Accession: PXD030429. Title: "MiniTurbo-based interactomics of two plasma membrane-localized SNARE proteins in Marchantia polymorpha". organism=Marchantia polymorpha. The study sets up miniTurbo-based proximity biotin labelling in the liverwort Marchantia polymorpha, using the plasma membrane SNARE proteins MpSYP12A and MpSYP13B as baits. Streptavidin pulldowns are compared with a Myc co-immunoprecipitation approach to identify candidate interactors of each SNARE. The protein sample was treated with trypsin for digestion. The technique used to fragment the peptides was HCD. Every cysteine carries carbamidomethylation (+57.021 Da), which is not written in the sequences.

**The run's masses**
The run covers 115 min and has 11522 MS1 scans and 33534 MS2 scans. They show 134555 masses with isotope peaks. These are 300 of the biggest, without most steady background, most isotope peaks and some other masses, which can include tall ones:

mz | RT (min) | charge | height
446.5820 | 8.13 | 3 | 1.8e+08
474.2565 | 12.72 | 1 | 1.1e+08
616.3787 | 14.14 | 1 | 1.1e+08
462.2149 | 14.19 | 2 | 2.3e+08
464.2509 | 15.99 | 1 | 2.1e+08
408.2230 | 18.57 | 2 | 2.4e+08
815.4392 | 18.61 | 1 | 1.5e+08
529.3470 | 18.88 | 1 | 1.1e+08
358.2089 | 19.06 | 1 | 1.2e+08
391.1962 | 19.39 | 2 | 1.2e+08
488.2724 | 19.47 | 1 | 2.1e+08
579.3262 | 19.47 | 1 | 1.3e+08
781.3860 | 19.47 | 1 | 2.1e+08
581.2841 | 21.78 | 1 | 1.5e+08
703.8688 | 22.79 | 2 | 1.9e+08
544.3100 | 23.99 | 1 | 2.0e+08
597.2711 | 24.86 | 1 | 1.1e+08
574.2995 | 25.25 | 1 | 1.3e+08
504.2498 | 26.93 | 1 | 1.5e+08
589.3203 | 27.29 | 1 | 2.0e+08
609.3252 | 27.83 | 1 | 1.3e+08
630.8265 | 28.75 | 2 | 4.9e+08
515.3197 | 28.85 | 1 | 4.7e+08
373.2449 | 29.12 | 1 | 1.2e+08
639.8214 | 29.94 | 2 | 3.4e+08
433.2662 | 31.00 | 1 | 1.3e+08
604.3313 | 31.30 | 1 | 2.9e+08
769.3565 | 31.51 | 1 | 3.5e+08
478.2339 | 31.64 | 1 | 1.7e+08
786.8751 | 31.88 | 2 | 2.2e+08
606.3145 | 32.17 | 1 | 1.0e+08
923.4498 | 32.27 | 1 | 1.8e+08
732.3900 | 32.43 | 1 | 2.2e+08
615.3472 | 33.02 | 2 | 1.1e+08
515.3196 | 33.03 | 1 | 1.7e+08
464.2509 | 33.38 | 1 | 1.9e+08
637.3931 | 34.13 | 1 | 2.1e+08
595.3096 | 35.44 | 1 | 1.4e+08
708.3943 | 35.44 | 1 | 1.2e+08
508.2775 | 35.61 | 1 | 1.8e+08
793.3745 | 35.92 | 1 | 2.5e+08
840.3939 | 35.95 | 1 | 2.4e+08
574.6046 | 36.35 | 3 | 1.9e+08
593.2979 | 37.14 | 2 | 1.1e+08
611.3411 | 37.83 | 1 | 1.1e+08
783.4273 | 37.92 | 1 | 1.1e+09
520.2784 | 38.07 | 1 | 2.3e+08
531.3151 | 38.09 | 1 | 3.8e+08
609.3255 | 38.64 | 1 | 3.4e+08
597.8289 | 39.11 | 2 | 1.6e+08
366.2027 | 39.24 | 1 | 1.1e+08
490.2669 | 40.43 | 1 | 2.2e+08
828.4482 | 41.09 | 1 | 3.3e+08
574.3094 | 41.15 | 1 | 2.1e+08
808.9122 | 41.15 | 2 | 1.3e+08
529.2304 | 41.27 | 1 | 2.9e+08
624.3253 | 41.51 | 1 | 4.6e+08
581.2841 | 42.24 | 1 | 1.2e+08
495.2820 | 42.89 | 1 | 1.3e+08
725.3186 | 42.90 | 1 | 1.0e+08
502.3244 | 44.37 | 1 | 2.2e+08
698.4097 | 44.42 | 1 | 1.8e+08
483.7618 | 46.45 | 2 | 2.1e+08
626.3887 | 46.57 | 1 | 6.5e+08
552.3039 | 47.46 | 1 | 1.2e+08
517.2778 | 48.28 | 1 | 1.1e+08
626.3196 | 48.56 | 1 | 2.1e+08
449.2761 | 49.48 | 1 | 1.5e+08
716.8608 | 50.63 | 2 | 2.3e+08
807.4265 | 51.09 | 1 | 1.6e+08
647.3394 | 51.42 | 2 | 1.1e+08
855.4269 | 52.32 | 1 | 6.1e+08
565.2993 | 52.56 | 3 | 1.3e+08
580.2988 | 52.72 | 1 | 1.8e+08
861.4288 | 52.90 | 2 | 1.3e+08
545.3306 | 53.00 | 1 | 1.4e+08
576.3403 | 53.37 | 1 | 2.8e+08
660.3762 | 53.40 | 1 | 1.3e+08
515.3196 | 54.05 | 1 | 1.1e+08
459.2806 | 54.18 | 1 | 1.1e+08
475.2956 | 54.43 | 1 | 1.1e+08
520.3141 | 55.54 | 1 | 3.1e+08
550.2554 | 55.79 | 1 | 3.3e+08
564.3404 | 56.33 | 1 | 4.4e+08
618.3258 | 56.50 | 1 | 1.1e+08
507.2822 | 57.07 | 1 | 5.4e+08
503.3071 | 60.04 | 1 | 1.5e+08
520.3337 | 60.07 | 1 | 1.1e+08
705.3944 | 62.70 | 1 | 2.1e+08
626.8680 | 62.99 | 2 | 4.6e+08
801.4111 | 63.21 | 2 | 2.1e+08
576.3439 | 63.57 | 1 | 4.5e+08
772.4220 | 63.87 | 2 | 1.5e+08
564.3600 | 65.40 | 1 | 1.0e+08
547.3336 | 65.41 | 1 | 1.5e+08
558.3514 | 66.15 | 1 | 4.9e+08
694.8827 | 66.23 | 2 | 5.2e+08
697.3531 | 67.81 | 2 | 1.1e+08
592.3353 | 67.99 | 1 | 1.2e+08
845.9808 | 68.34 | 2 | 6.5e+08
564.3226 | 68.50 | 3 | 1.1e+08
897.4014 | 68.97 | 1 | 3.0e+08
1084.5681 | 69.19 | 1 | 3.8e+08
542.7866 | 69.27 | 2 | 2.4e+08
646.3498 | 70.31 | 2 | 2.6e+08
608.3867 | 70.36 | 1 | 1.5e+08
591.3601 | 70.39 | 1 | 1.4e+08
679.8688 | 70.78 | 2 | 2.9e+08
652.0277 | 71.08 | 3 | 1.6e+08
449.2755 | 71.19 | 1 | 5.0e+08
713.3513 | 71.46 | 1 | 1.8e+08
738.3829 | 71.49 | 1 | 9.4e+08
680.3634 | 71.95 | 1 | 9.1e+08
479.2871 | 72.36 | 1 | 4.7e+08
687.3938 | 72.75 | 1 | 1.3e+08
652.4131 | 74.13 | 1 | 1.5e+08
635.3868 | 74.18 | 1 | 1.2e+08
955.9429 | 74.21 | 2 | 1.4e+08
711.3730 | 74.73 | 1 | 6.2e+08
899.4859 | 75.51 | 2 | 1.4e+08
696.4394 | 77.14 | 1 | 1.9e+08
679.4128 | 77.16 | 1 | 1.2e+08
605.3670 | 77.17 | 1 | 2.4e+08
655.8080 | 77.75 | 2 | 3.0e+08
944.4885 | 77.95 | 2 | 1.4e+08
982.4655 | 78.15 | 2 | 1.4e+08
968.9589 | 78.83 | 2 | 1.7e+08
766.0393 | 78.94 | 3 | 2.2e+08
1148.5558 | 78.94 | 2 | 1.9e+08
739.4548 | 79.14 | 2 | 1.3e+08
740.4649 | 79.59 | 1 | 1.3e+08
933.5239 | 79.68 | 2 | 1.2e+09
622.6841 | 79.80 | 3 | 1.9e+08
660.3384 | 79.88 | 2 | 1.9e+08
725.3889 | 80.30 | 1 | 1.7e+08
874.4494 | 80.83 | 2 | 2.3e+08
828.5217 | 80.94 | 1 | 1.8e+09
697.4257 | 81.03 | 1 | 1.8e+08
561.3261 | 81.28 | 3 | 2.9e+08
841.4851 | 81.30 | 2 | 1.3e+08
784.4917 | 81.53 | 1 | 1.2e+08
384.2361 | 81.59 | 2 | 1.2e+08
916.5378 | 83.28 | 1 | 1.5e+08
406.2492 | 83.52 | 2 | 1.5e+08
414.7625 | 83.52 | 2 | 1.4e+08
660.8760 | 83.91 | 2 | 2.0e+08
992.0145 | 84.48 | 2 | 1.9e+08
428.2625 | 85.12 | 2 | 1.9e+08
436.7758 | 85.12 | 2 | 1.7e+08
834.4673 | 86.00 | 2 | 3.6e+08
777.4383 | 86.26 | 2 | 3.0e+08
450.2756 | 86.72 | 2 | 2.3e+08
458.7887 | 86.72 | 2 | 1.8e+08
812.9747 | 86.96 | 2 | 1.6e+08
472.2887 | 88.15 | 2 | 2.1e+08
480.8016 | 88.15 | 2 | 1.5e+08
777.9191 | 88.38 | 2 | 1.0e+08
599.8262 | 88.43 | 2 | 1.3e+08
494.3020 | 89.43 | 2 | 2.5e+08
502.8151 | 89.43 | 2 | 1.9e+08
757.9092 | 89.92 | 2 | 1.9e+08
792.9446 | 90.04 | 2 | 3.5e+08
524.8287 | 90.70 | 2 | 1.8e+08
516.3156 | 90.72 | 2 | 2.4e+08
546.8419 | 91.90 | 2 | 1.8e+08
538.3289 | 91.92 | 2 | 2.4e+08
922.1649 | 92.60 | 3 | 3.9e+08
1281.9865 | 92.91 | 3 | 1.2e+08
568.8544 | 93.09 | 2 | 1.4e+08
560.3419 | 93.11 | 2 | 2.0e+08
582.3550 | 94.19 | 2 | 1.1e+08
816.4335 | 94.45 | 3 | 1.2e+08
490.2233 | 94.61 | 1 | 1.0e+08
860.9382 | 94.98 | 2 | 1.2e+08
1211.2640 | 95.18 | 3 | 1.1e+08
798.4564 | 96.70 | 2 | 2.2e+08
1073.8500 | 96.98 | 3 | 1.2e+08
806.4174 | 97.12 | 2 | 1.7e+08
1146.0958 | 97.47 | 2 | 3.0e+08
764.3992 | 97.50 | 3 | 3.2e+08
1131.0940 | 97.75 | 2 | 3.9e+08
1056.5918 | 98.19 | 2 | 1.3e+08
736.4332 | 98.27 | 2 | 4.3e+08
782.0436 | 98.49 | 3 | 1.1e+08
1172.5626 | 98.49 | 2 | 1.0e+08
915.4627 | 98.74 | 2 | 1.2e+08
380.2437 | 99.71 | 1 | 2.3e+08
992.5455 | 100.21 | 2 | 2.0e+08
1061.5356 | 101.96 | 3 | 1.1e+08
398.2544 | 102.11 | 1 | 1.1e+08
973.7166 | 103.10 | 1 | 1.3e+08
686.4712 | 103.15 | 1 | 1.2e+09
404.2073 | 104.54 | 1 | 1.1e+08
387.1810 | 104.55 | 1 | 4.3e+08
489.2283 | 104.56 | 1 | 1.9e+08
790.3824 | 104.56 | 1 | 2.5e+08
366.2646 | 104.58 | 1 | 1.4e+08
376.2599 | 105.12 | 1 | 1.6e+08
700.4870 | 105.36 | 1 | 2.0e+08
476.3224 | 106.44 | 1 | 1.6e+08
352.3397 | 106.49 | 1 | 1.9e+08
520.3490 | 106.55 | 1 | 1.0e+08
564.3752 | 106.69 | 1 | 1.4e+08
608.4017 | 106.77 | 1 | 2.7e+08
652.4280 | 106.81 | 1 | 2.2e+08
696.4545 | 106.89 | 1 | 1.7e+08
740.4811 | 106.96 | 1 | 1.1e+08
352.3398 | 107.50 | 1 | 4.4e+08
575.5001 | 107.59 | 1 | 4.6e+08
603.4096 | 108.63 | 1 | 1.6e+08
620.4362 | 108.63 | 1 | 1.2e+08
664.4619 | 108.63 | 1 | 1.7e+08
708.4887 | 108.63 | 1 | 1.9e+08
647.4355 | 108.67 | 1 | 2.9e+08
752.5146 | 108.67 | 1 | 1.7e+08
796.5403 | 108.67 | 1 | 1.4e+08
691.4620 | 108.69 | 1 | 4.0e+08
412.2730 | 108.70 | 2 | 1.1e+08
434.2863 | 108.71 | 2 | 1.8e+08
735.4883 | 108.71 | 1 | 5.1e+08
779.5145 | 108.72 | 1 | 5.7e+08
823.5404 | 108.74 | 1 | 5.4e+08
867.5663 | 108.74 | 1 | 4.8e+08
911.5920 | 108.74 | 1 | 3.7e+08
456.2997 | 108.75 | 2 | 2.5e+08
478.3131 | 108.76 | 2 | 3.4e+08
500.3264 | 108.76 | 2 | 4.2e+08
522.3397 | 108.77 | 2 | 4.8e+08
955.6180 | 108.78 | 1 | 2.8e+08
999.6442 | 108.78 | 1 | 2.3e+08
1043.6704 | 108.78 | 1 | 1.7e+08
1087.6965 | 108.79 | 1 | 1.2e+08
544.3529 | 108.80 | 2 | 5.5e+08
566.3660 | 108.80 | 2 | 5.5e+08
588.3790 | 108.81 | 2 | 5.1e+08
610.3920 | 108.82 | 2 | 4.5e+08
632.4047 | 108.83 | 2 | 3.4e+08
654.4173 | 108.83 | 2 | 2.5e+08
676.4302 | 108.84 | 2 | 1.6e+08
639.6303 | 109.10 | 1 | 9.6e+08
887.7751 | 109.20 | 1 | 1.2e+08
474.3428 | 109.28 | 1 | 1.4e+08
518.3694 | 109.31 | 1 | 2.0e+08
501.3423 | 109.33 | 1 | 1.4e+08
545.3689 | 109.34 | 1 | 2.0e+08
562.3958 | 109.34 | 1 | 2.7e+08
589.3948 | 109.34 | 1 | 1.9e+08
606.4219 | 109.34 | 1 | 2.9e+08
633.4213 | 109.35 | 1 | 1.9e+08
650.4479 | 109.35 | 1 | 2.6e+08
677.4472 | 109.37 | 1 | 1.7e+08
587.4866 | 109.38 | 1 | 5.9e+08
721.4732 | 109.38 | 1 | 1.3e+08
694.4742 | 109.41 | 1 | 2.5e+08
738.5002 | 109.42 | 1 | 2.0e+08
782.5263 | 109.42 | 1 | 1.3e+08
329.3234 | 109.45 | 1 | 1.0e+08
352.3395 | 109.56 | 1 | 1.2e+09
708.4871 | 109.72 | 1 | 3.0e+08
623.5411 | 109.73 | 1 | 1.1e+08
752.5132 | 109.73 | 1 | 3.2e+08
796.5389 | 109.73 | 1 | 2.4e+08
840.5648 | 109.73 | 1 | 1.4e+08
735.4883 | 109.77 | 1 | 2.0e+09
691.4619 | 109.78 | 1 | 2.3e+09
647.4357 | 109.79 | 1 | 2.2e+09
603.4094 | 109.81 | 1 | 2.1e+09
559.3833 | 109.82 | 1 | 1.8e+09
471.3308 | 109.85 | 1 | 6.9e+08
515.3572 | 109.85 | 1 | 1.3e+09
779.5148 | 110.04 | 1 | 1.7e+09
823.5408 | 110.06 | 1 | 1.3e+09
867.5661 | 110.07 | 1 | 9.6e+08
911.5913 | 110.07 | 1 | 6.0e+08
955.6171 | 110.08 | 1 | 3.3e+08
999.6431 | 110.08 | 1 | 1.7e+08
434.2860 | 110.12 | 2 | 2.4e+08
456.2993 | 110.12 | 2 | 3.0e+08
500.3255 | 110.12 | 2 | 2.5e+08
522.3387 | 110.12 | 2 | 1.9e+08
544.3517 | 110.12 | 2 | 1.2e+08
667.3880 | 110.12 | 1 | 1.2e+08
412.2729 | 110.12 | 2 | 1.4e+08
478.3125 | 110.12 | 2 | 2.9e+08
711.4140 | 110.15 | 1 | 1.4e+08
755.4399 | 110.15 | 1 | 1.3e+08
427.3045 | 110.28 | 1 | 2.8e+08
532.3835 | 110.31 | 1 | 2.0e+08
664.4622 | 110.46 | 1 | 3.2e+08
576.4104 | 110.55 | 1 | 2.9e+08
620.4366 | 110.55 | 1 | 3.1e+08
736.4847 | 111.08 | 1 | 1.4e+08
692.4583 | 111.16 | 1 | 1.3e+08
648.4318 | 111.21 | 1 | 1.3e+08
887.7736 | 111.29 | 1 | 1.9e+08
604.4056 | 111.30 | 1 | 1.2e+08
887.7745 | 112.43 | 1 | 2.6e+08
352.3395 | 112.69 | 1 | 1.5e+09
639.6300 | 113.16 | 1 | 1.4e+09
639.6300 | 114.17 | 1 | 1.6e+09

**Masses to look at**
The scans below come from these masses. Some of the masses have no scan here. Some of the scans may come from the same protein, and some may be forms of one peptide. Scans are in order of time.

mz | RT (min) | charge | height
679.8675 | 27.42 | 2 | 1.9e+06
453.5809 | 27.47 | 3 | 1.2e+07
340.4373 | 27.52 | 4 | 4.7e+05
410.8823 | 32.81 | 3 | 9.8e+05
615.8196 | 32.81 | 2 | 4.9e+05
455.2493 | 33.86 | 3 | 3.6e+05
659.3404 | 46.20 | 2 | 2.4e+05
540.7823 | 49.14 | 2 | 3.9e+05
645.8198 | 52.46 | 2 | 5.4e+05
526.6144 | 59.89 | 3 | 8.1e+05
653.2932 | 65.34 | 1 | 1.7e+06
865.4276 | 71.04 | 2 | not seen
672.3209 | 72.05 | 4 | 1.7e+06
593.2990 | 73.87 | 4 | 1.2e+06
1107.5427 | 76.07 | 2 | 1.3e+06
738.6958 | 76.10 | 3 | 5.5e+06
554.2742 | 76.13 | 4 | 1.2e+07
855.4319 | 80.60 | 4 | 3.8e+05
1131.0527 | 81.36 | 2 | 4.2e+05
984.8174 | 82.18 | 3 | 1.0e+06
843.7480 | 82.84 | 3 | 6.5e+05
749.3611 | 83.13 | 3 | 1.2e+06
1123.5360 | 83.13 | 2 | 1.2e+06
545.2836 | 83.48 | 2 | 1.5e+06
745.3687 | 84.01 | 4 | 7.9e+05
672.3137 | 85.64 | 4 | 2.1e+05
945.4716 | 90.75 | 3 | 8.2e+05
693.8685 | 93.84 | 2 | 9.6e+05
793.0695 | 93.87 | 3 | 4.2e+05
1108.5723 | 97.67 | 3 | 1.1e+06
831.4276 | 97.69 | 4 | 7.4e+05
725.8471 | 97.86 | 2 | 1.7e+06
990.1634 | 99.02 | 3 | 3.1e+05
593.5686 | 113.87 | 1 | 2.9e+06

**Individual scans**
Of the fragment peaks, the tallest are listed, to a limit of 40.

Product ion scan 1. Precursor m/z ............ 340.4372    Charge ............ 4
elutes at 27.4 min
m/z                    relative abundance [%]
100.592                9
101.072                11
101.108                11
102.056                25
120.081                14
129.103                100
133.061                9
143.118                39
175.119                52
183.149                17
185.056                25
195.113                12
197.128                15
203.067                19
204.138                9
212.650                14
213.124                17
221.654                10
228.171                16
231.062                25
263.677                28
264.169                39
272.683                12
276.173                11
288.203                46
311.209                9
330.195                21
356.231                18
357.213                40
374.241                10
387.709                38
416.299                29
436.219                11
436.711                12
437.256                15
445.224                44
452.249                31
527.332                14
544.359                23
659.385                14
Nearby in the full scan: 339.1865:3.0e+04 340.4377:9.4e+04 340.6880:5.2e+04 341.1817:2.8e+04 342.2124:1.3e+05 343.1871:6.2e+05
Match: KVEIDDDQKLR, 0.99
Annotated peaks: 175.119 y1; 288.203 y2; 416.299 y3; 544.359 y4; 272.683 y4^2; 659.385 y5; 330.195 y5^2; 387.709 y6^2; 445.224 y7^2; 228.171 b2; 357.213 b3; 527.332 y4-NH3; 264.169 y4-NH3^2; 436.219 y7-H2O^2; 436.711 y7-NH3^2; 101.108 a1; 203.067 int DD-CO; 231.062 int DD; 101.072 immonium Q; 102.056 immonium E

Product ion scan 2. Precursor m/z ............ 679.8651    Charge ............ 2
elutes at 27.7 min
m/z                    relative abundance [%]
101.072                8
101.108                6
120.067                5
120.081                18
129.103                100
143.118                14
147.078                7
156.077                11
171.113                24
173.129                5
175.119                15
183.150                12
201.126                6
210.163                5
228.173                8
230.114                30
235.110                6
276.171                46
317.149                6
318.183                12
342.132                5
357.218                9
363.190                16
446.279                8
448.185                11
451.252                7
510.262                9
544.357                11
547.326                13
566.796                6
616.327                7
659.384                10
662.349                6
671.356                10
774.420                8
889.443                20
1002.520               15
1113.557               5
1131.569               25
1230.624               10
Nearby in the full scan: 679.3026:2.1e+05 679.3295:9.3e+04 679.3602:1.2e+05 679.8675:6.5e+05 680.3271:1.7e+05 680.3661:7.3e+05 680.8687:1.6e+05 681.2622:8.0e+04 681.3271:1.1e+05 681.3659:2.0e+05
Same neutral mass as scan 1, in a different charge state and at about the same time. The peaks in common include scan 1's b2, b3, y1, y4 and y5.
Match: KVEIDDDQKLR, 0.99
Annotated peaks: 175.119 y1; 544.357 y4; 659.384 y5; 774.420 y6; 889.443 y7; 1002.520 y8; 1131.569 y9; 1230.624 y10; 228.173 b2; 357.218 b3; 1113.557 y9-H2O; 210.163 b2-H2O; 101.108 a1; 671.356 prec-NH3^2; 101.072 immonium Q

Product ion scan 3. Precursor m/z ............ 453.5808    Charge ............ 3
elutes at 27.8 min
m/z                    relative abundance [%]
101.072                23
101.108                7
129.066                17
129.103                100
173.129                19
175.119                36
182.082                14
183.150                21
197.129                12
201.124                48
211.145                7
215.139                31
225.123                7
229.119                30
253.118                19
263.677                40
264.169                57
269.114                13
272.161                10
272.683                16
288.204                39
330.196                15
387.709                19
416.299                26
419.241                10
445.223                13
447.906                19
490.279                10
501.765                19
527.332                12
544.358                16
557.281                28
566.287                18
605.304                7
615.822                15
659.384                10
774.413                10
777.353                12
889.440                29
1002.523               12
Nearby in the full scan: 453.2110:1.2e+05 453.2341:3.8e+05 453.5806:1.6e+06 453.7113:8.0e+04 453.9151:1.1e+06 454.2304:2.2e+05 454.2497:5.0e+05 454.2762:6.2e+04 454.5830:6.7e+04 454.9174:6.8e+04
The same neutral mass as scan 1, at another charge and at about the same time. Recurring here: scan 1's y2, y3, y4, y4^2, y5, y5^2, y6^2 and y7^2.
Match: KVEIDDDQKLR, 0.99
Annotated peaks: 175.119 y1; 288.204 y2; 416.299 y3; 544.358 y4; 272.683 y4^2; 659.384 y5; 330.196 y5^2; 774.413 y6; 387.709 y6^2; 889.440 y7; 445.223 y7^2; 1002.523 y8; 501.765 y8^2; 566.287 y9^2; 615.822 y10^2; 527.332 y4-NH3; 264.169 y4-NH3^2; 557.281 y9-H2O^2; 211.145 b2-NH3; 101.108 a1; 447.906 prec-NH3^3; 201.124 int VE-CO; 229.119 int VE; 101.072 immonium Q

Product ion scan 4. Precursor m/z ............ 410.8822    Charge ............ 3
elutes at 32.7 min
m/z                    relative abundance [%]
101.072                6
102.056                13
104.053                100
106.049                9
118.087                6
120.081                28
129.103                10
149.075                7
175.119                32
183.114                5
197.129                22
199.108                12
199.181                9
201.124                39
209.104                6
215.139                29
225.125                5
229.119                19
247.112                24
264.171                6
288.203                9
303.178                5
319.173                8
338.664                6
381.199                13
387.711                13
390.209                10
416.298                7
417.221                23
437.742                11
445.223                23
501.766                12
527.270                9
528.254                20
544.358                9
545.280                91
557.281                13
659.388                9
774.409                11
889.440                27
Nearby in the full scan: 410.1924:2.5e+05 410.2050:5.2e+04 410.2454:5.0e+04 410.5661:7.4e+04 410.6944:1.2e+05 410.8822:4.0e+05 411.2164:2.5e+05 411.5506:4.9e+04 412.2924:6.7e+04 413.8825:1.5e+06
Compared with scan 2, this peptide measures about 128.09 Da lighter. Recurring here: scan 2's y1, y4, y5, y6 and y7.
Match: VEIDDDQKLR, 0.99
Annotated peaks: 175.119 y1; 288.203 y2; 416.298 y3; 544.358 y4; 659.388 y5; 774.409 y6; 387.711 y6^2; 889.440 y7; 445.223 y7^2; 501.766 y8^2; 229.119 b2; 264.171 y4-NH3^2; 557.281 y9-H2O^2; 201.124 a2; 101.072 immonium Q; 102.056 immonium E

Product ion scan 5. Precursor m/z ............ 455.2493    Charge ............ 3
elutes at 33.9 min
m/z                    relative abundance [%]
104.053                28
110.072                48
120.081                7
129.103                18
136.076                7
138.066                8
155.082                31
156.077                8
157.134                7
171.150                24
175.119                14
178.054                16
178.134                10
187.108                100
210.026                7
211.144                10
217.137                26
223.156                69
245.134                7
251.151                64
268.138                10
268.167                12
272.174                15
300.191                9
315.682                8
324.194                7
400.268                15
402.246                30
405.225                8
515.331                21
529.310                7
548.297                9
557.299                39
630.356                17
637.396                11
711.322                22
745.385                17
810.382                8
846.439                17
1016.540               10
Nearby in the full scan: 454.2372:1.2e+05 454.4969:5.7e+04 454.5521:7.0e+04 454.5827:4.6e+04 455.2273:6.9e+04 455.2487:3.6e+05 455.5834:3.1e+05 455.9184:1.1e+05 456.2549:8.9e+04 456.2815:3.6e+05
Match: HLPGLTDTEKPR, 0.99
Annotated peaks: 175.119 y1; 272.174 y2; 400.268 y3; 529.310 y4; 630.356 y5; 315.682 y5^2; 745.385 y6; 846.439 y7; 1016.540 y9; 557.299 y10^2; 251.151 b2; 405.225 b4; 548.297 y10-H2O^2; 223.156 a2; 155.082 int PG; 211.144 int LP; 268.167 int LPG; 110.072 immonium H

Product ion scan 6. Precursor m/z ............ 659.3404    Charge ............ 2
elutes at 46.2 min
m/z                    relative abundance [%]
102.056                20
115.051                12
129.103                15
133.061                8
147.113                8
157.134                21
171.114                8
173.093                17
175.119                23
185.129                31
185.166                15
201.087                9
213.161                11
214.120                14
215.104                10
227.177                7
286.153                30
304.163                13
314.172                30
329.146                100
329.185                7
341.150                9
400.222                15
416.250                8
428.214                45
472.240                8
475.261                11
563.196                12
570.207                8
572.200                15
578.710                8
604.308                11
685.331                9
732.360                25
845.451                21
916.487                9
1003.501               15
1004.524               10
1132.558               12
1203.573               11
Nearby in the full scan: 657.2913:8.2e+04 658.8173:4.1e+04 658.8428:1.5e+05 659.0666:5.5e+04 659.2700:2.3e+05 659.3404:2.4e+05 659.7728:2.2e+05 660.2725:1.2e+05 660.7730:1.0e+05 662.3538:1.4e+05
Match: IAESAIQEATQR selected as M+1, 0.90
Annotated peaks: 175.119 y1; 475.261 y4; 604.308 y5; 732.360 y6; 845.451 y7; 916.487 y8; 1003.501 y9; 1132.558 y10; 185.129 b2; 314.172 b3; 472.240 b5; 286.153 y2-NH3; 157.134 a2; 329.146 int QEA; 400.222 int SAIQ; 102.056 immonium E

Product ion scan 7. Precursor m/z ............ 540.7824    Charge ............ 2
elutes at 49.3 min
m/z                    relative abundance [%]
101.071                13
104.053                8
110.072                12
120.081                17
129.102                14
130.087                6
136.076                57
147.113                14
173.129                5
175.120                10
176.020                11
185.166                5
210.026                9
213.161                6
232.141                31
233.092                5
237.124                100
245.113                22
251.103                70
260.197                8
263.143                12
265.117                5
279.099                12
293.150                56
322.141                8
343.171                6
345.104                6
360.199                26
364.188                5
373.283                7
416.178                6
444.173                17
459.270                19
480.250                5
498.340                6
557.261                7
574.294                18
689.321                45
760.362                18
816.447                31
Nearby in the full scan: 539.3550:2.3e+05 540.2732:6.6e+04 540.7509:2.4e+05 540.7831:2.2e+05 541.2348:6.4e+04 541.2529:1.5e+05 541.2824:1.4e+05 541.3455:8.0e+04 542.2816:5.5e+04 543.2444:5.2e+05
Match: TYDDNVLIK, 0.98
Annotated peaks: 147.113 y1; 260.197 y2; 373.283 y3; 816.447 y7; 265.117 b2; 129.102 y1-H2O; 130.087 y1-NH3; 237.124 a2; 345.104 int DDN; 444.173 int DDNV; 136.076 immonium Y

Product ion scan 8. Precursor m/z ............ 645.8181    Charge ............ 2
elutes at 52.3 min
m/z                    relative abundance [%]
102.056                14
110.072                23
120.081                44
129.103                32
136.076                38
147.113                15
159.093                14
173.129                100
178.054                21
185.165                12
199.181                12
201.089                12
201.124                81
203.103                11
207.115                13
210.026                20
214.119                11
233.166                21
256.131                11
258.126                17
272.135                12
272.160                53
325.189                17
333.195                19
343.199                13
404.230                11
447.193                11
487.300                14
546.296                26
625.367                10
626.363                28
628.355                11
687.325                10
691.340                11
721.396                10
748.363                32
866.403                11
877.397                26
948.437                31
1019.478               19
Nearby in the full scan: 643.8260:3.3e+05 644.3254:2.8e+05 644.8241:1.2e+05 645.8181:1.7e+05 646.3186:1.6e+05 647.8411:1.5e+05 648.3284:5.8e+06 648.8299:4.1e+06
Match: SLAAAEGSAEAWK, 0.99
Annotated peaks: 147.113 y1; 333.195 y2; 404.230 y3; 691.340 y6; 748.363 y7; 877.397 y8; 948.437 y9; 1019.478 y10; 201.124 b2; 272.160 b3; 343.199 b4; 687.325 b8; 129.103 y1-H2O; 325.189 b4-H2O; 173.129 a2; 201.089 int AE; 214.119 int AAA; 258.126 int AW; 102.056 immonium E; 159.093 immonium W

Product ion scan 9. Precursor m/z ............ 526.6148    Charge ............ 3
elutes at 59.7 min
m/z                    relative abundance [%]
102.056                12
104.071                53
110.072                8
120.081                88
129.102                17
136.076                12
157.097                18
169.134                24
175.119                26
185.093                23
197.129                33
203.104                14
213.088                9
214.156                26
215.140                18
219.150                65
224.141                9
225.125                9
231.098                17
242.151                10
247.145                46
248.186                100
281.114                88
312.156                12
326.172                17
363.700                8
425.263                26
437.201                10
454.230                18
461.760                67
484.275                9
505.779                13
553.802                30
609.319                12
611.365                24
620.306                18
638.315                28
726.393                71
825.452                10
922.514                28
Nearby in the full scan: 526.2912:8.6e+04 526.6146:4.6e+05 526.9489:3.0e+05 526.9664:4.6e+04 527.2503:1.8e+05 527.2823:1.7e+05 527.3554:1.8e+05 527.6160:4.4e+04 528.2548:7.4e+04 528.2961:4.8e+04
Match: QLTEPSPVDSVIHR, 0.99
Annotated peaks: 175.119 y1; 425.263 y3; 611.365 y5; 726.393 y6; 363.700 y6^2; 922.514 y8; 461.760 y8^2; 553.802 y10^2; 242.151 b2; 609.319 y11-H2O^2; 224.141 b2-H2O; 225.125 b2-NH3; 326.172 b3-NH3; 454.230 b4-H2O; 638.315 b6-H2O; 214.156 a2; 312.156 int PVD; 102.056 immonium E; 110.072 immonium H

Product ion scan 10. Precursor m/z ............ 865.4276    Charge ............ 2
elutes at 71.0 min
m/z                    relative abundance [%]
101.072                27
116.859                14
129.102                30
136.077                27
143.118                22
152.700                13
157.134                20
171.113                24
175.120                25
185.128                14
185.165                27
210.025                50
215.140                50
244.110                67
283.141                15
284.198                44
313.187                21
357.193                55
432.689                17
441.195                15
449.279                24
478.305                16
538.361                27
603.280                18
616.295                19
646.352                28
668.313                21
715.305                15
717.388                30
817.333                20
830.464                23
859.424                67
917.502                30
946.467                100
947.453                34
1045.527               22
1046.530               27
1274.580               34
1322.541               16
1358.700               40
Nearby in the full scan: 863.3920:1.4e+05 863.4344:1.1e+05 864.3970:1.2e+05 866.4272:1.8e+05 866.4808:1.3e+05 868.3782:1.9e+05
Match: GWLVDNVSPEASAQTR, 0.90
Annotated peaks: 175.120 y1; 859.424 y8; 946.467 y9; 1045.527 y10; 1274.580 y12; 244.110 b2; 357.193 b3; 616.295 y6-NH3; 668.313 b6-NH3; 101.072 immonium Q; 1046.530 y10 13C

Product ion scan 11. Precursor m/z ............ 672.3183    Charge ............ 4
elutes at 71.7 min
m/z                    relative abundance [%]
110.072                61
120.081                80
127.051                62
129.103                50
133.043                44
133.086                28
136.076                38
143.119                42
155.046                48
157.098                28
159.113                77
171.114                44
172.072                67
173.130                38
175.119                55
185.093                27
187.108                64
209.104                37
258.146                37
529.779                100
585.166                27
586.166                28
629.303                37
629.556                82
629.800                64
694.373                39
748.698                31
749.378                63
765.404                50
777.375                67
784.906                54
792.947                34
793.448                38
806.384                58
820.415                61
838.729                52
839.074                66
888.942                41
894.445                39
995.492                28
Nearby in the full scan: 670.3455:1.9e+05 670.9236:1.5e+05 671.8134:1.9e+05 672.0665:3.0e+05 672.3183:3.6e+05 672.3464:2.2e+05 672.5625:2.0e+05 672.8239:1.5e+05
Match: GNPSSGDFFHAAPNIDHSQDFIRR selected as M+1, 0.85
Annotated peaks: 175.119 y1; 529.779 y8^2; 749.378 y12^2; 784.906 y13^2; 820.415 y14^2; 888.942 y15^2; 777.375 y20^3; 806.384 y21^3; 838.729 y22^3; 629.303 y22^4; 172.072 b2; 155.046 b2-NH3; 157.098 int PS-CO; 185.093 int PS; 209.104 int HA; 110.072 immonium H; 120.081 immonium F; 629.556 y22^4 13C

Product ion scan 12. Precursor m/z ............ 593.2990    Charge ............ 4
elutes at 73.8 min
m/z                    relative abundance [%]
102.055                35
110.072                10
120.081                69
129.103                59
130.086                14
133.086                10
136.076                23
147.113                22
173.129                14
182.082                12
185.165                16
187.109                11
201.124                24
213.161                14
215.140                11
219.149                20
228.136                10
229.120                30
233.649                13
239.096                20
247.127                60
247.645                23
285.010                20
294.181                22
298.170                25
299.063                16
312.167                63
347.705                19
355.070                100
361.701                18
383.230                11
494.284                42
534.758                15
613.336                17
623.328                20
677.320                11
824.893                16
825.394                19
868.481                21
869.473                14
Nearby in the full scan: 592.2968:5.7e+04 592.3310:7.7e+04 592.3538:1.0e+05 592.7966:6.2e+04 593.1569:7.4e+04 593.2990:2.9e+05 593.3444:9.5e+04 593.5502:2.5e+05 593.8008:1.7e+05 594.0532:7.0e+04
Match: RLSHEVSGDSLGDEFKGYVFK, 0.90
Annotated peaks: 147.113 y1; 294.181 y2; 613.336 y5; 824.893 y15^2; 494.284 b4; 247.645 b4^2; 623.328 b5; 312.167 b5^2; 361.701 b6^2; 534.758 b10^2; 677.320 b13^2; 129.103 y1-H2O; 130.086 y1-NH3; 102.055 immonium E; 110.072 immonium H; 120.081 immonium F; 136.076 immonium Y; 825.394 y15^2 13C

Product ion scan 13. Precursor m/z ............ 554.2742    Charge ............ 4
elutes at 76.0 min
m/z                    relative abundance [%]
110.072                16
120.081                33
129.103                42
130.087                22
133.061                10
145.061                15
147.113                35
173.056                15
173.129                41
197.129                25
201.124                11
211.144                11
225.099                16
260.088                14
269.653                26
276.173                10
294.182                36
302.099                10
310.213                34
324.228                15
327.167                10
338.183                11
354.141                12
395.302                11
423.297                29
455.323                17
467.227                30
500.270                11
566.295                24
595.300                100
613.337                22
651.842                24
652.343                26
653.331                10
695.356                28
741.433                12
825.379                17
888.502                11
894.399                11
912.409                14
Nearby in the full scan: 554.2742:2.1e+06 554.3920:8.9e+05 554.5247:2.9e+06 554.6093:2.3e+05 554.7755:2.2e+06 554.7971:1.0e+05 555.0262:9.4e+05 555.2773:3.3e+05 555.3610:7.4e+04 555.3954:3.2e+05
Against scan 12, this peptide measures about 156.10 Da lighter. The peaks in common include scan 12's y1, y2 and y5. Moved by the same mass: scan 12's b4 to 338.183 (b3 here), b5 to 467.227 (b4 here).
Match: LSHEVSGDSLGDEFKGYVFK, 0.99
Annotated peaks: 147.113 y1; 294.182 y2; 197.129 y3^2; 613.337 y5; 741.433 y6; 888.502 y7; 595.300 y10^2; 651.842 y11^2; 695.356 y12^2; 201.124 b2; 338.183 b3; 467.227 b4; 566.295 b5; 653.331 b6; 327.167 b6^2; 825.379 b8; 912.409 b9; 129.103 y1-H2O; 130.087 y1-NH3; 276.173 y2-H2O; 500.270 y8-H2O^2; 894.399 b9-H2O; 173.129 a2; 145.061 int SG; 173.056 int GD; 225.099 int SH; 260.088 int SGD; 302.099 int GDE; 354.141 int SHE; 110.072 immonium H; 120.081 immonium F; 652.343 y11^2 13C

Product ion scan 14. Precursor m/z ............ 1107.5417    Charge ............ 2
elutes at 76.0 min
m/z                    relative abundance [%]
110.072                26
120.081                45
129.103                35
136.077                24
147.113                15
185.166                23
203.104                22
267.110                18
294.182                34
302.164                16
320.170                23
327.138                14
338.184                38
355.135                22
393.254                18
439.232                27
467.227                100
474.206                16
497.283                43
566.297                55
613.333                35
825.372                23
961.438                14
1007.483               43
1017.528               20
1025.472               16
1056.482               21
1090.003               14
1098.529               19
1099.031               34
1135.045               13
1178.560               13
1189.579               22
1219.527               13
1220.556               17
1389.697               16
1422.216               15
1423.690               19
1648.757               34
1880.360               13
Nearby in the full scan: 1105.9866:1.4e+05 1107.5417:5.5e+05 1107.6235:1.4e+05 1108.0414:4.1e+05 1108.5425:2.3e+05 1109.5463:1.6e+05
Same neutral mass as scan 13, in a different charge state and at about the same time. Shared peaks include that scan's b3, b4, b5, b8, y1, y2 and y5.
Match: LSHEVSGDSLGDEFKGYVFK, 0.99
Annotated peaks: 147.113 y1; 294.182 y2; 393.254 y3; 613.333 y5; 1017.528 y8; 1189.579 y10; 1389.697 y12; 1648.757 y15; 1007.483 y18^2; 338.184 b3; 467.227 b4; 566.297 b5; 825.372 b8; 1025.472 b10; 129.103 y1-H2O; 320.170 b3-H2O; 439.232 a4; 1098.529 prec-H2O^2; 1099.031 prec-NH3^2; 267.110 int HE; 110.072 immonium H; 120.081 immonium F; 136.077 immonium Y

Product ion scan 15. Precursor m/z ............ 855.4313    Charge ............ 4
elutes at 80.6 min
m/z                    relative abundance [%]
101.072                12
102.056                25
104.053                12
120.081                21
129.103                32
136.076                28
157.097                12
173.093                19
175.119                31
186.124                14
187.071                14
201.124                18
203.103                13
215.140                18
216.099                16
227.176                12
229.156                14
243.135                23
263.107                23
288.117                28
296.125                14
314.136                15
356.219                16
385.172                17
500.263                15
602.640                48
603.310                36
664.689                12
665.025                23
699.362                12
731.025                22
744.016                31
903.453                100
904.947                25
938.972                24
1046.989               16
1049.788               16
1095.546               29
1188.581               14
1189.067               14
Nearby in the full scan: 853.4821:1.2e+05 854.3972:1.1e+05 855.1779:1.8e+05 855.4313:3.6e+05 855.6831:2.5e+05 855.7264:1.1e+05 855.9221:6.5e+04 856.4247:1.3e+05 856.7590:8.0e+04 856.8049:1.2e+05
Match: TADIGQIIMVGEPSEAPPEGPEYKHGLTPPMR selected as M+1, 0.90
Annotated peaks: 175.119 y1; 500.263 y4; 903.453 y16^2; 602.640 y16^3; 938.972 y17^2; 1046.989 y19^2; 1095.546 y20^2; 1188.581 y22^2; 173.093 b2; 288.117 b3; 699.362 b7; 129.103 int VG-CO; 157.097 int VG; 187.071 int AD; 215.140 int LT; 227.176 int II; 296.125 int EPS-H2O; 314.136 int EPS; 385.172 int PSEA; 101.072 immonium Q; 102.056 immonium E; 104.053 immonium M; 136.076 immonium Y

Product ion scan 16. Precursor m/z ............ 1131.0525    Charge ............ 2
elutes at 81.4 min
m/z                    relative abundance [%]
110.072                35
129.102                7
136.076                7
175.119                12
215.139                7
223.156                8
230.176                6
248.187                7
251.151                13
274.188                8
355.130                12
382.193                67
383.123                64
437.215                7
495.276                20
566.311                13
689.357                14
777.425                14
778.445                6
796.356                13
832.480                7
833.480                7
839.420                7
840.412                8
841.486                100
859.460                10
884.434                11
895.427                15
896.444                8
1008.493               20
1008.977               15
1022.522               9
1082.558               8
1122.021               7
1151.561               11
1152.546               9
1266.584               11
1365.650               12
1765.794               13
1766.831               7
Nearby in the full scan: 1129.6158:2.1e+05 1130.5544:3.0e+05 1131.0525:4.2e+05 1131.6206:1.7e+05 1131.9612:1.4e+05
Match: MLHLADDVVDEYGLSQAEVR selected as M+1, 0.99
Annotated peaks: 175.119 y1; 274.188 y2; 689.357 y6; 859.460 y8; 1022.522 y9; 1151.561 y10; 1266.584 y11; 1365.650 y12; 1765.794 y16; 1008.493 y18^2; 382.193 b3; 495.276 b4; 566.311 b5; 796.356 b7; 895.427 b8; 1122.021 prec-NH3^2; 223.156 int LH-CO; 251.151 int LH; 437.215 int HLAD; 110.072 immonium H; 136.076 immonium Y

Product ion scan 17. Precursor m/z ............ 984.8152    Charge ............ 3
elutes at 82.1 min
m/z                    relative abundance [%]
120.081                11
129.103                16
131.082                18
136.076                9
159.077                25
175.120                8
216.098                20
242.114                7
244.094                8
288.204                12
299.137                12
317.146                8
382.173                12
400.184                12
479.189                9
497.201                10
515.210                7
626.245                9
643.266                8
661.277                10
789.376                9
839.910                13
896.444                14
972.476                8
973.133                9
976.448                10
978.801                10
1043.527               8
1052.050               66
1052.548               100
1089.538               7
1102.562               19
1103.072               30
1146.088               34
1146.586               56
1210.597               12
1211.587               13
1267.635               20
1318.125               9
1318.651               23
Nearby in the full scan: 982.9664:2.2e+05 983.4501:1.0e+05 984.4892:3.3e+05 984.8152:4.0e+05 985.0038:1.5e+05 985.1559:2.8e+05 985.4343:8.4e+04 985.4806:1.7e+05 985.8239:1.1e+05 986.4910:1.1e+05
Match: SAGTTNESTPTLLTGESSKIEETAEELR selected as M+1, 0.98
Annotated peaks: 175.120 y1; 288.204 y2; 976.448 y8; 1089.538 y9; 789.376 y14^2; 839.910 y15^2; 896.444 y16^2; 1052.050 y19^2; 1102.562 y20^2; 1146.088 y21^2; 1210.597 y22^2; 1267.635 y23^2; 1318.125 y24^2; 159.077 b2; 216.098 b3; 317.146 b4; 661.277 b7; 1043.527 y19-NH3^2; 299.137 b4-H2O; 400.184 b5-H2O; 515.210 b6-NH3; 643.266 b7-H2O; 131.082 a2; 978.801 prec-NH3^3; 244.094 int NE; 1052.548 y19^2 13C; 1103.072 y20^2 13C; 1146.586 y21^2 13C

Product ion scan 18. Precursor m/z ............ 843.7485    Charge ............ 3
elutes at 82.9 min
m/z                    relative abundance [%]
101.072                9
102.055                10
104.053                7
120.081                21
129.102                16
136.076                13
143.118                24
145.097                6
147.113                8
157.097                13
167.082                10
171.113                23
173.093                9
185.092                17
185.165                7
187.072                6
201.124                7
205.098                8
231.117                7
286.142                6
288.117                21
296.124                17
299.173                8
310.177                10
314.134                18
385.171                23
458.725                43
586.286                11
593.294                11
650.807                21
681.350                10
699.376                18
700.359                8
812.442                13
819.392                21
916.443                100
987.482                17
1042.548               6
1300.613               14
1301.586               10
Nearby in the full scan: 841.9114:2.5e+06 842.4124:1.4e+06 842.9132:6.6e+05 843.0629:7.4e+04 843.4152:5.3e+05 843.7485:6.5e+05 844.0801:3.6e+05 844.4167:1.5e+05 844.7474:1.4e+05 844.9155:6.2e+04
Match: TADIGQIIMVGEPSEAPPEGPEYK selected as M+1, 0.99
Annotated peaks: 147.113 y1; 310.177 y2; 593.294 y5; 819.392 y7; 916.443 y8; 458.725 y8^2; 987.482 y9; 1300.613 y12; 650.807 y12^2; 173.093 b2; 288.117 b3; 586.286 b6; 699.376 b7; 812.442 b8; 1042.548 b10; 129.102 y1-H2O; 681.350 b7-H2O; 145.097 a2; 143.118 int IG-CO; 157.097 int VG; 167.082 int PS-H2O; 171.113 int IG; 185.092 int PS; 187.072 int AD; 231.117 int MV; 286.142 int DIG; 296.124 int EPS-H2O; 299.173 int IGQ; 314.134 int EPS; 385.171 int PSEA; 101.072 immonium Q; 102.055 immonium E; 104.053 immonium M; 136.076 immonium Y

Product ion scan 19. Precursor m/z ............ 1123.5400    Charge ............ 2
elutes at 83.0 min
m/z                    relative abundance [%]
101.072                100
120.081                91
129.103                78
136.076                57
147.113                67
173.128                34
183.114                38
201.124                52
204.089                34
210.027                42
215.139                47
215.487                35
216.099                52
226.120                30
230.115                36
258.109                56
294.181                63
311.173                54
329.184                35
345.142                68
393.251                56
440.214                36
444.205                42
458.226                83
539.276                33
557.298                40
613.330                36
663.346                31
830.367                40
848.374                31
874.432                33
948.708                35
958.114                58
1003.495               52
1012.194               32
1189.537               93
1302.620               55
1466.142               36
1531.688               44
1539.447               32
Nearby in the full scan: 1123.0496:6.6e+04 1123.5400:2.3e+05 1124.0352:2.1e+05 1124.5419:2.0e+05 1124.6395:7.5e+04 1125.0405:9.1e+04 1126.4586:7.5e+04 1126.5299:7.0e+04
Match: LSQEVTGDNLGEEFNGYVFK, 0.99
Annotated peaks: 147.113 y1; 294.181 y2; 393.251 y3; 613.330 y5; 874.432 y7; 1003.495 y8; 1189.537 y10; 1302.620 y11; 1531.688 y13; 201.124 b2; 329.184 b3; 458.226 b4; 557.298 b5; 129.103 y1-H2O; 183.114 b2-H2O; 311.173 b3-H2O; 440.214 b4-H2O; 539.276 b5-H2O; 173.128 a2; 216.099 int SQ; 230.115 int QE-CO; 258.109 int QE; 345.142 int SQE; 101.072 immonium Q; 120.081 immonium F; 136.076 immonium Y

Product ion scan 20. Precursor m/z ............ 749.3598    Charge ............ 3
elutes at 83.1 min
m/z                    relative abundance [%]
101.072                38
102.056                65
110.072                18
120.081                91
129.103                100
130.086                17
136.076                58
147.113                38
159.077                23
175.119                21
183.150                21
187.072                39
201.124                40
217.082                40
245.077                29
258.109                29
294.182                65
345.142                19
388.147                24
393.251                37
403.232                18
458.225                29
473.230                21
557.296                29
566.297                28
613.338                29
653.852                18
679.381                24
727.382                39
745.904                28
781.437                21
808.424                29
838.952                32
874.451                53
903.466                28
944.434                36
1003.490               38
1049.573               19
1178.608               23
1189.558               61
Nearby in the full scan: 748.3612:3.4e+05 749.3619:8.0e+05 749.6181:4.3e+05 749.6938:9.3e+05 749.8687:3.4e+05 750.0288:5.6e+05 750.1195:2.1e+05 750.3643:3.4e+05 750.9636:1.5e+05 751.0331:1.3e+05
Same neutral mass as scan 19, in a different charge state and at about the same time. The peaks in common include scan 19's b5, y1, y2, y3, y5, y7, y8 and y10.
Match: LSQEVTGDNLGEEFNGYVFK, 0.99
Annotated peaks: 147.113 y1; 294.182 y2; 393.251 y3; 613.338 y5; 727.382 y6; 874.451 y7; 1003.490 y8; 1189.558 y10; 201.124 b2; 458.225 b4; 557.296 b5; 944.434 b9; 129.103 y1-H2O; 130.086 y1-NH3; 159.077 int TG; 187.072 int GE; 258.109 int QE; 345.142 int SQE; 388.147 int TGDN; 101.072 immonium Q; 102.056 immonium E; 120.081 immonium F; 136.076 immonium Y

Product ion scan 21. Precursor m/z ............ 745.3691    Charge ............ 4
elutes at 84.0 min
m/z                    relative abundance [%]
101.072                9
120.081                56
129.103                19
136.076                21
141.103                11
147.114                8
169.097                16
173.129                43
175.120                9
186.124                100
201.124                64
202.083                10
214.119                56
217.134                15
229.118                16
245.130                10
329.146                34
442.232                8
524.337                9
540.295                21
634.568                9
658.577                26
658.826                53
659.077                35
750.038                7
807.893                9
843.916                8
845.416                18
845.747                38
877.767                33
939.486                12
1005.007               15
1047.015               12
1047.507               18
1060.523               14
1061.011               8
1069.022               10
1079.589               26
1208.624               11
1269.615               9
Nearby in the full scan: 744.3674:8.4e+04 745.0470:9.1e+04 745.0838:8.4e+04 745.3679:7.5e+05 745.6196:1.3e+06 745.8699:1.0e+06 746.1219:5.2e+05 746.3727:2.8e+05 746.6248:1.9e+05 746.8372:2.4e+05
Match: NVDLSGGAQQMSANHFIEPDTLEHLVR, 0.90
Annotated peaks: 175.120 y1; 524.337 y4; 1079.589 y9; 540.295 y9^2; 1208.624 y10; 939.486 y16^2; 1005.007 y17^2; 1069.022 y18^2; 214.119 b2; 329.146 b3; 442.232 b4; 1060.523 y18-NH3^2; 186.124 a2; 173.129 int LS-CO; 201.124 int LS; 202.083 int SGG; 229.118 int DL; 101.072 immonium Q; 120.081 immonium F

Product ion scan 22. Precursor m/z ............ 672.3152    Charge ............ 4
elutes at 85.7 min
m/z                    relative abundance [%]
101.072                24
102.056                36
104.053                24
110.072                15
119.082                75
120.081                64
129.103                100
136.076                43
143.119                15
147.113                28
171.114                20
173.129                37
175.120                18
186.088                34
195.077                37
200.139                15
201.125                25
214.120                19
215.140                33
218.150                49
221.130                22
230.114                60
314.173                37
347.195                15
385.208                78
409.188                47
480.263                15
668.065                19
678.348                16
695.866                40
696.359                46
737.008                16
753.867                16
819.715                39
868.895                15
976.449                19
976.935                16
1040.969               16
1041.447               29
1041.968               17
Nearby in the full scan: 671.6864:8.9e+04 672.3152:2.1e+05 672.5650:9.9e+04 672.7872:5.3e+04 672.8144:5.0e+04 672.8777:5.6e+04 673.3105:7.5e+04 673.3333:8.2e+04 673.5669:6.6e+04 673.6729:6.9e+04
Match: TQTFKESEDDDWRQLESMLEAK, 0.90
Annotated peaks: 147.113 y1; 218.150 y2; 347.195 y3; 678.348 y6; 695.866 y11^2; 976.449 y16^2; 1040.969 y17^2; 737.008 y18^3; 819.715 y20^3; 230.114 b2; 129.103 y1-H2O; 200.139 y2-H2O; 201.125 y2-NH3; 668.065 prec-NH3^4; 314.173 int LEA; 101.072 immonium Q; 102.056 immonium E; 104.053 immonium M; 120.081 immonium F

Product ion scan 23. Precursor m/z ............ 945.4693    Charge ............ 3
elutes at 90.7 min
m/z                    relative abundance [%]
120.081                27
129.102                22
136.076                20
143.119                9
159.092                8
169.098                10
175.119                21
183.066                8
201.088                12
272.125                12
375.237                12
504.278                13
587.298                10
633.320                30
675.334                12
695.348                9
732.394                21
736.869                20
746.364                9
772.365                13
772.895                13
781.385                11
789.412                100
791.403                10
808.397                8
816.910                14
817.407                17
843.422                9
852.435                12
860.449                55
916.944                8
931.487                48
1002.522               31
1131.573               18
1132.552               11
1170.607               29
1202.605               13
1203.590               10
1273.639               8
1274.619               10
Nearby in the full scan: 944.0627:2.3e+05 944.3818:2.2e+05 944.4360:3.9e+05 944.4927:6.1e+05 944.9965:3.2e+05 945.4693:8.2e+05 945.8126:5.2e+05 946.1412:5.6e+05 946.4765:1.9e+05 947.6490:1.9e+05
Match: FAEDLVLKDSAAETAAAEAAAGVEESIR, 0.90
Annotated peaks: 175.119 y1; 375.237 y3; 504.278 y4; 633.320 y5; 732.394 y6; 789.412 y7; 860.449 y8; 931.487 y9; 1002.522 y10; 1131.573 y11; 1202.605 y12; 1273.639 y13; 675.334 b6; 695.348 b13^2; 781.385 b15^2; 816.910 b16^2; 852.435 b17^2; 916.944 b18^2; 843.422 y8-NH3; 736.869 b14-H2O^2; 808.397 b16-NH3^2; 201.088 int AE; 272.125 int AAE; 120.081 immonium F; 817.407 b16^2 13C

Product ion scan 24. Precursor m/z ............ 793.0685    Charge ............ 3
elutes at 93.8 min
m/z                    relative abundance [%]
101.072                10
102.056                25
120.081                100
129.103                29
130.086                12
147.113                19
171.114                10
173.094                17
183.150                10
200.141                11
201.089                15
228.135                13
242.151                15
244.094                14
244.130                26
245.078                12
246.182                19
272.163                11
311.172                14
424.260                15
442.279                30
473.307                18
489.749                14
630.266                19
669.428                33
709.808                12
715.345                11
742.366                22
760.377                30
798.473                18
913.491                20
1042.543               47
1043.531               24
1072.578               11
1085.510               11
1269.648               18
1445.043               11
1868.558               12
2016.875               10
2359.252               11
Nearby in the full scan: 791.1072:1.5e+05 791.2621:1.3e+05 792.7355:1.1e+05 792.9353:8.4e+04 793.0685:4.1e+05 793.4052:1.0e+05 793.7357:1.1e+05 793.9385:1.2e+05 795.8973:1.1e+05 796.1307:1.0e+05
Match: QWFGAGIFAENIEDEPVNIVK selected as M+1, 0.90
Annotated peaks: 147.113 y1; 246.182 y2; 473.307 y4; 669.428 y6; 798.473 y7; 913.491 y8; 1042.543 y9; 1269.648 y11; 760.377 b7; 129.103 y1-H2O; 130.086 y1-NH3; 630.266 b6-NH3; 742.366 b7-H2O; 101.072 a1; 171.114 int GI; 173.094 int AE-CO; 200.141 int NI-CO; 201.089 int AE; 228.135 int NI; 242.151 int AGI; 244.094 int EN; 245.078 int ED; 311.172 int PVN; 102.056 immonium E; 120.081 immonium F

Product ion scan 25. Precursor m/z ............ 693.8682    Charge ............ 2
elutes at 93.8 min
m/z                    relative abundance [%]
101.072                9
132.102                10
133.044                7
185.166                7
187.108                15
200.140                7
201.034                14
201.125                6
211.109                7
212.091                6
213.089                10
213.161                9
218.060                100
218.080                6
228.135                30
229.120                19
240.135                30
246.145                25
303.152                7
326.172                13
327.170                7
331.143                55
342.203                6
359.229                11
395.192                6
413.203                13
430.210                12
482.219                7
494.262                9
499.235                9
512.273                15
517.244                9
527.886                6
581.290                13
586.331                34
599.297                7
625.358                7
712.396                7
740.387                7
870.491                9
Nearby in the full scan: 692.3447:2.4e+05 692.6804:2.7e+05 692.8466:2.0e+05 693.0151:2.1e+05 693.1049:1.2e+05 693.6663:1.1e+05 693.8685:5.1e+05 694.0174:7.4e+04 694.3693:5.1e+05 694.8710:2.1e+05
Match: GCIVSPDLSVLNL, 0.99
Annotated peaks: 132.102 y1; 246.145 y2; 359.229 y3; 870.491 y8; 218.060 b2; 331.143 b3; 430.210 b4; 517.244 b5; 228.135 y2-H2O; 229.120 y2-NH3; 342.203 y3-NH3; 499.235 b5-H2O; 303.152 a3; 185.166 int IV-CO; 187.108 int VS; 201.125 int LS; 213.089 int PD; 213.161 int IV; 326.172 int PDL; 413.203 int SPDL; 512.273 int PDLSV; 625.358 int PDLSVL; 133.044 immonium C(cam)

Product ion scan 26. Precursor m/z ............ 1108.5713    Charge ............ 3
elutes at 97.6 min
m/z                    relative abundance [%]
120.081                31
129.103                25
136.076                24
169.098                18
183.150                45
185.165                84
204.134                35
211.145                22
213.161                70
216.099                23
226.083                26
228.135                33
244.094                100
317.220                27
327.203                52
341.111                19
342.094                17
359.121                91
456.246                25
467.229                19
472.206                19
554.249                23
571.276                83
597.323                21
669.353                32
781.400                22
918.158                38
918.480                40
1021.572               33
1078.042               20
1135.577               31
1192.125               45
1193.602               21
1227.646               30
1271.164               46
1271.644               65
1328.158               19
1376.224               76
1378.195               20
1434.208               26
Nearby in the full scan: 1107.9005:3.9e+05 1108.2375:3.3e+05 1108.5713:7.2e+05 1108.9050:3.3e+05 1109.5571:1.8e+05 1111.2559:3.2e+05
Match: VLNEDPLSALDNSIDLSFLEDGRTGSFVIGK selected as M+2, 0.90
Annotated peaks: 204.134 y2; 317.220 y3; 1021.572 y10; 1078.042 y20^2; 1135.577 y21^2; 1192.125 y22^2; 1227.646 y23^2; 1271.164 y24^2; 1376.224 y26^2; 213.161 b2; 327.203 b3; 456.246 b4; 571.276 b5; 781.400 b7; 129.103 y1-H2O; 554.249 b5-NH3; 1328.158 b25-NH3^2; 185.165 a2; 183.150 int PL-CO; 211.145 int PL; 216.099 int NE-CO; 226.083 int NE-H2O; 228.135 int LN; 244.094 int NE; 341.111 int NED-H2O; 359.121 int NED; 472.206 int LNED; 597.323 int PLSALD; 120.081 immonium F

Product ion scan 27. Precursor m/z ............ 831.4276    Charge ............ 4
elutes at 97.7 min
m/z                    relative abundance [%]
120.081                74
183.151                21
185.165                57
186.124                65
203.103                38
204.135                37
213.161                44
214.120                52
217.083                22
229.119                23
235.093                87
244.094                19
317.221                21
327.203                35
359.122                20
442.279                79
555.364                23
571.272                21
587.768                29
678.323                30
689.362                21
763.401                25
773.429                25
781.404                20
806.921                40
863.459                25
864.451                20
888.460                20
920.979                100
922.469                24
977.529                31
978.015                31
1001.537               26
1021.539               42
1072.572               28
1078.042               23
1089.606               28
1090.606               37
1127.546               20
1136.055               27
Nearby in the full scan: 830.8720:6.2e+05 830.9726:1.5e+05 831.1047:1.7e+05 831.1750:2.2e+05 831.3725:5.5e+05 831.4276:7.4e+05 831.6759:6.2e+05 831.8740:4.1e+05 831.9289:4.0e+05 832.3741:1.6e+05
Match: VLNEDPLSALDNSIDLSFLEDGRTGSFVIGK selected as M+1, 0.85
Annotated peaks: 204.135 y2; 317.221 y3; 763.401 y14^2; 806.921 y15^2; 863.459 y16^2; 920.979 y17^2; 977.529 y18^2; 1078.042 y20^2; 213.161 b2; 327.203 b3; 571.272 b5; 781.404 b7; 186.124 y2-H2O; 922.469 b9-NH3; 185.165 a2; 229.119 int LD; 244.094 int NE; 359.122 int NED; 120.081 immonium F

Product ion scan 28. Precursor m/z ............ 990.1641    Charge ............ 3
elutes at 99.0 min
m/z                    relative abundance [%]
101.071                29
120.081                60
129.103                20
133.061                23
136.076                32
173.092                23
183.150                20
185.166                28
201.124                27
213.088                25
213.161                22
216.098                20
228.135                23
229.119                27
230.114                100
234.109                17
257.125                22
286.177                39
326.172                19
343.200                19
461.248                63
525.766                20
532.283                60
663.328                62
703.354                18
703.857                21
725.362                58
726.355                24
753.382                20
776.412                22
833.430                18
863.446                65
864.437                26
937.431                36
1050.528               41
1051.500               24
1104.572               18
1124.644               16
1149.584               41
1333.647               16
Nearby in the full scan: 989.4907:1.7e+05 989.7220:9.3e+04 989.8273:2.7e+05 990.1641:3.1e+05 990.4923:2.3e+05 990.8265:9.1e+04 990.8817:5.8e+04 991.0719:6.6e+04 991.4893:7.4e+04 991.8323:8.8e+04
Match: REPDLNPDLVQQVENDLQSIMAGGTAR selected as M+2, 0.90
Annotated peaks: 461.248 y5; 532.283 y6; 663.328 y7; 776.412 y8; 863.446 y9; 1104.572 y11; 1333.647 y13; 725.362 b6; 937.431 b8; 1050.528 b9; 525.766 b9^2; 1149.584 b10; 703.354 b12^2; 173.092 int TA; 185.166 int LV-CO; 201.124 int SI; 213.088 int PD; 213.161 int LV; 216.098 int QS; 228.135 int LN; 229.119 int DL; 230.114 int GTA; 257.125 int QQ; 326.172 int PDL; 101.071 immonium Q; 703.857 b12^2 13C

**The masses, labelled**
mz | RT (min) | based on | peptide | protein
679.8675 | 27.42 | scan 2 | KVEIDDDQKLR | 40S ribosomal protein S6 (A0A176VUQ7)
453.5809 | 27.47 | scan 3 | KVEIDDDQKLR | 40S ribosomal protein S6 (A0A176VUQ7)
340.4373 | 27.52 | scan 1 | KVEIDDDQKLR | 40S ribosomal protein S6 (A0A176VUQ7)
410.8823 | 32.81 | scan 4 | VEIDDDQKLR | 40S ribosomal protein S6 (A0A176VUQ7)
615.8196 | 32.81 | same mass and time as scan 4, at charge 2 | VEIDDDQKLR | 40S ribosomal protein S6 (A0A176VUQ7)
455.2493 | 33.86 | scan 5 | HLPGLTDTEKPR | 40S ribosomal protein S6 (A0A176VUQ7)
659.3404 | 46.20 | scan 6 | IAESAIQEATQR selected as M+1 | alpha-amylase (A0A176VK92)
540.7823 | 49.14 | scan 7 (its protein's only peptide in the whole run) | TYDDNVLIK | TAFII55 protein conserved region domain-containing protein (A0AAF6B8H8) (rests on one peptide)
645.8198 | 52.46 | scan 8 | SLAAAEGSAEAWK | alpha-amylase (A0A176VK92)
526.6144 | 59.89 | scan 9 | QLTEPSPVDSVIHR | CG-1 domain-containing protein (A0A176WCI9)
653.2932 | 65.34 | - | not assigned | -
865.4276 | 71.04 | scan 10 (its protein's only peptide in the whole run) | GWLVDNVSPEASAQTR | Triosephosphate isomerase (A0A176WT02) (rests on one peptide)
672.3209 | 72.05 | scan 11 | GNPSSGDFFHAAPNIDHSQDFIRR selected as M+1 | alpha-amylase (A0A176VK92)
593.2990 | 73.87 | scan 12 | RLSHEVSGDSLGDEFKGYVFK | 40S ribosomal protein S6 (A0A176VUQ7)
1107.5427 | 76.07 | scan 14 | LSHEVSGDSLGDEFKGYVFK | 40S ribosomal protein S6 (A0A176VUQ7)
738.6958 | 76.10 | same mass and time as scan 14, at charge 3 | LSHEVSGDSLGDEFKGYVFK | 40S ribosomal protein S6 (A0A176VUQ7)
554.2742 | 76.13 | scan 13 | LSHEVSGDSLGDEFKGYVFK | 40S ribosomal protein S6 (A0A176VUQ7)
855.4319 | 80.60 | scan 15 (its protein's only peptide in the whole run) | TADIGQIIMVGEPSEAPPEGPEYKHGLTPPMR selected as M+1 | TAFII55 protein conserved region domain-containing protein (A0AAF6B8H8) (rests on one peptide)
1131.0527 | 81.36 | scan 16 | MLHLADDVVDEYGLSQAEVR selected as M+1 | CG-1 domain-containing protein (A0A176WCI9)
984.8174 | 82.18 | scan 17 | SAGTTNESTPTLLTGESSKIEETAEELR selected as M+1 | CG-1 domain-containing protein (A0A176WCI9)
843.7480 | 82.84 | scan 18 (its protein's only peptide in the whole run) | TADIGQIIMVGEPSEAPPEGPEYK selected as M+1 | TAFII55 protein conserved region domain-containing protein (A0AAF6B8H8) (rests on one peptide)
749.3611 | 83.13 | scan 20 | LSQEVTGDNLGEEFNGYVFK | a variant or close relative of 40S ribosomal protein S6 (A0A176VUQ7)
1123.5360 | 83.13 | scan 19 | LSQEVTGDNLGEEFNGYVFK | a variant or close relative of 40S ribosomal protein S6 (A0A176VUQ7)
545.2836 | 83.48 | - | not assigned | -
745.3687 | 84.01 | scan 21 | NVDLSGGAQQMSANHFIEPDTLEHLVR | CG-1 domain-containing protein (A0A176WCI9)
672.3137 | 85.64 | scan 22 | TQTFKESEDDDWRQLESMLEAK | CG-1 domain-containing protein (A0A176WCI9)
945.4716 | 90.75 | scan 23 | FAEDLVLKDSAAETAAAEAAAGVEESIR | alpha-amylase (A0A176VK92)
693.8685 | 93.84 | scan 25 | GCIVSPDLSVLNL | 40S ribosomal protein S6 (A0A176VUQ7)
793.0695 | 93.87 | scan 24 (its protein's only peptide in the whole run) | QWFGAGIFAENIEDEPVNIVK selected as M+1 | DUF1118 domain-containing protein (A0A176WNR3) (rests on one peptide)
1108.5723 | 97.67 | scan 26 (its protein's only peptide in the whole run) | VLNEDPLSALDNSIDLSFLEDGRTGSFVIGK selected as M+2 | TAFII55 protein conserved region domain-containing protein (A0AAF6B8H8) (rests on one peptide)
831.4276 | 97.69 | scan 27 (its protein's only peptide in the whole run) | VLNEDPLSALDNSIDLSFLEDGRTGSFVIGK selected as M+1 | TAFII55 protein conserved region domain-containing protein (A0AAF6B8H8) (rests on one peptide)
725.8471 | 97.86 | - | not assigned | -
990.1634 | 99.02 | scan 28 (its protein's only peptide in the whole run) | REPDLNPDLVQQVENDLQSIMAGGTAR selected as M+2 | TAFII55 protein conserved region domain-containing protein (A0AAF6B8H8) (rests on one peptide)
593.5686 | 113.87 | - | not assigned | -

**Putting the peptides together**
- Scans 1, 2, 3, 4, 5, 12, 13, 14, 19, 20 and 25: 7 peptides of 40S ribosomal protein S6 (AXG93_4316s1390, A0A176VUQ7) or of its close relatives.
- Scans 6, 8, 11 and 23: 4 peptides of alpha-amylase (AXG93_868s1480, A0A176VK92). These scans cover residues 207-246, 426-438 and 733-756 of its 1002 residues.
- Scans 7, 15, 18, 26, 27 and 28: 5 peptides of TAFII55 protein conserved region domain-containing protein (Mp_4g10580, A0AAF6B8H8). These scans cover residues 20-50, 69-109 and 118-144 of its 211 residues.
- Scans 9, 16, 17, 21 and 22: 5 peptides of CG-1 domain-containing protein (AXG93_3016s1380, A0A176WCI9). These scans cover residues 481-521, 769-796, 820-841 and 1059-1078 of its 1257 residues.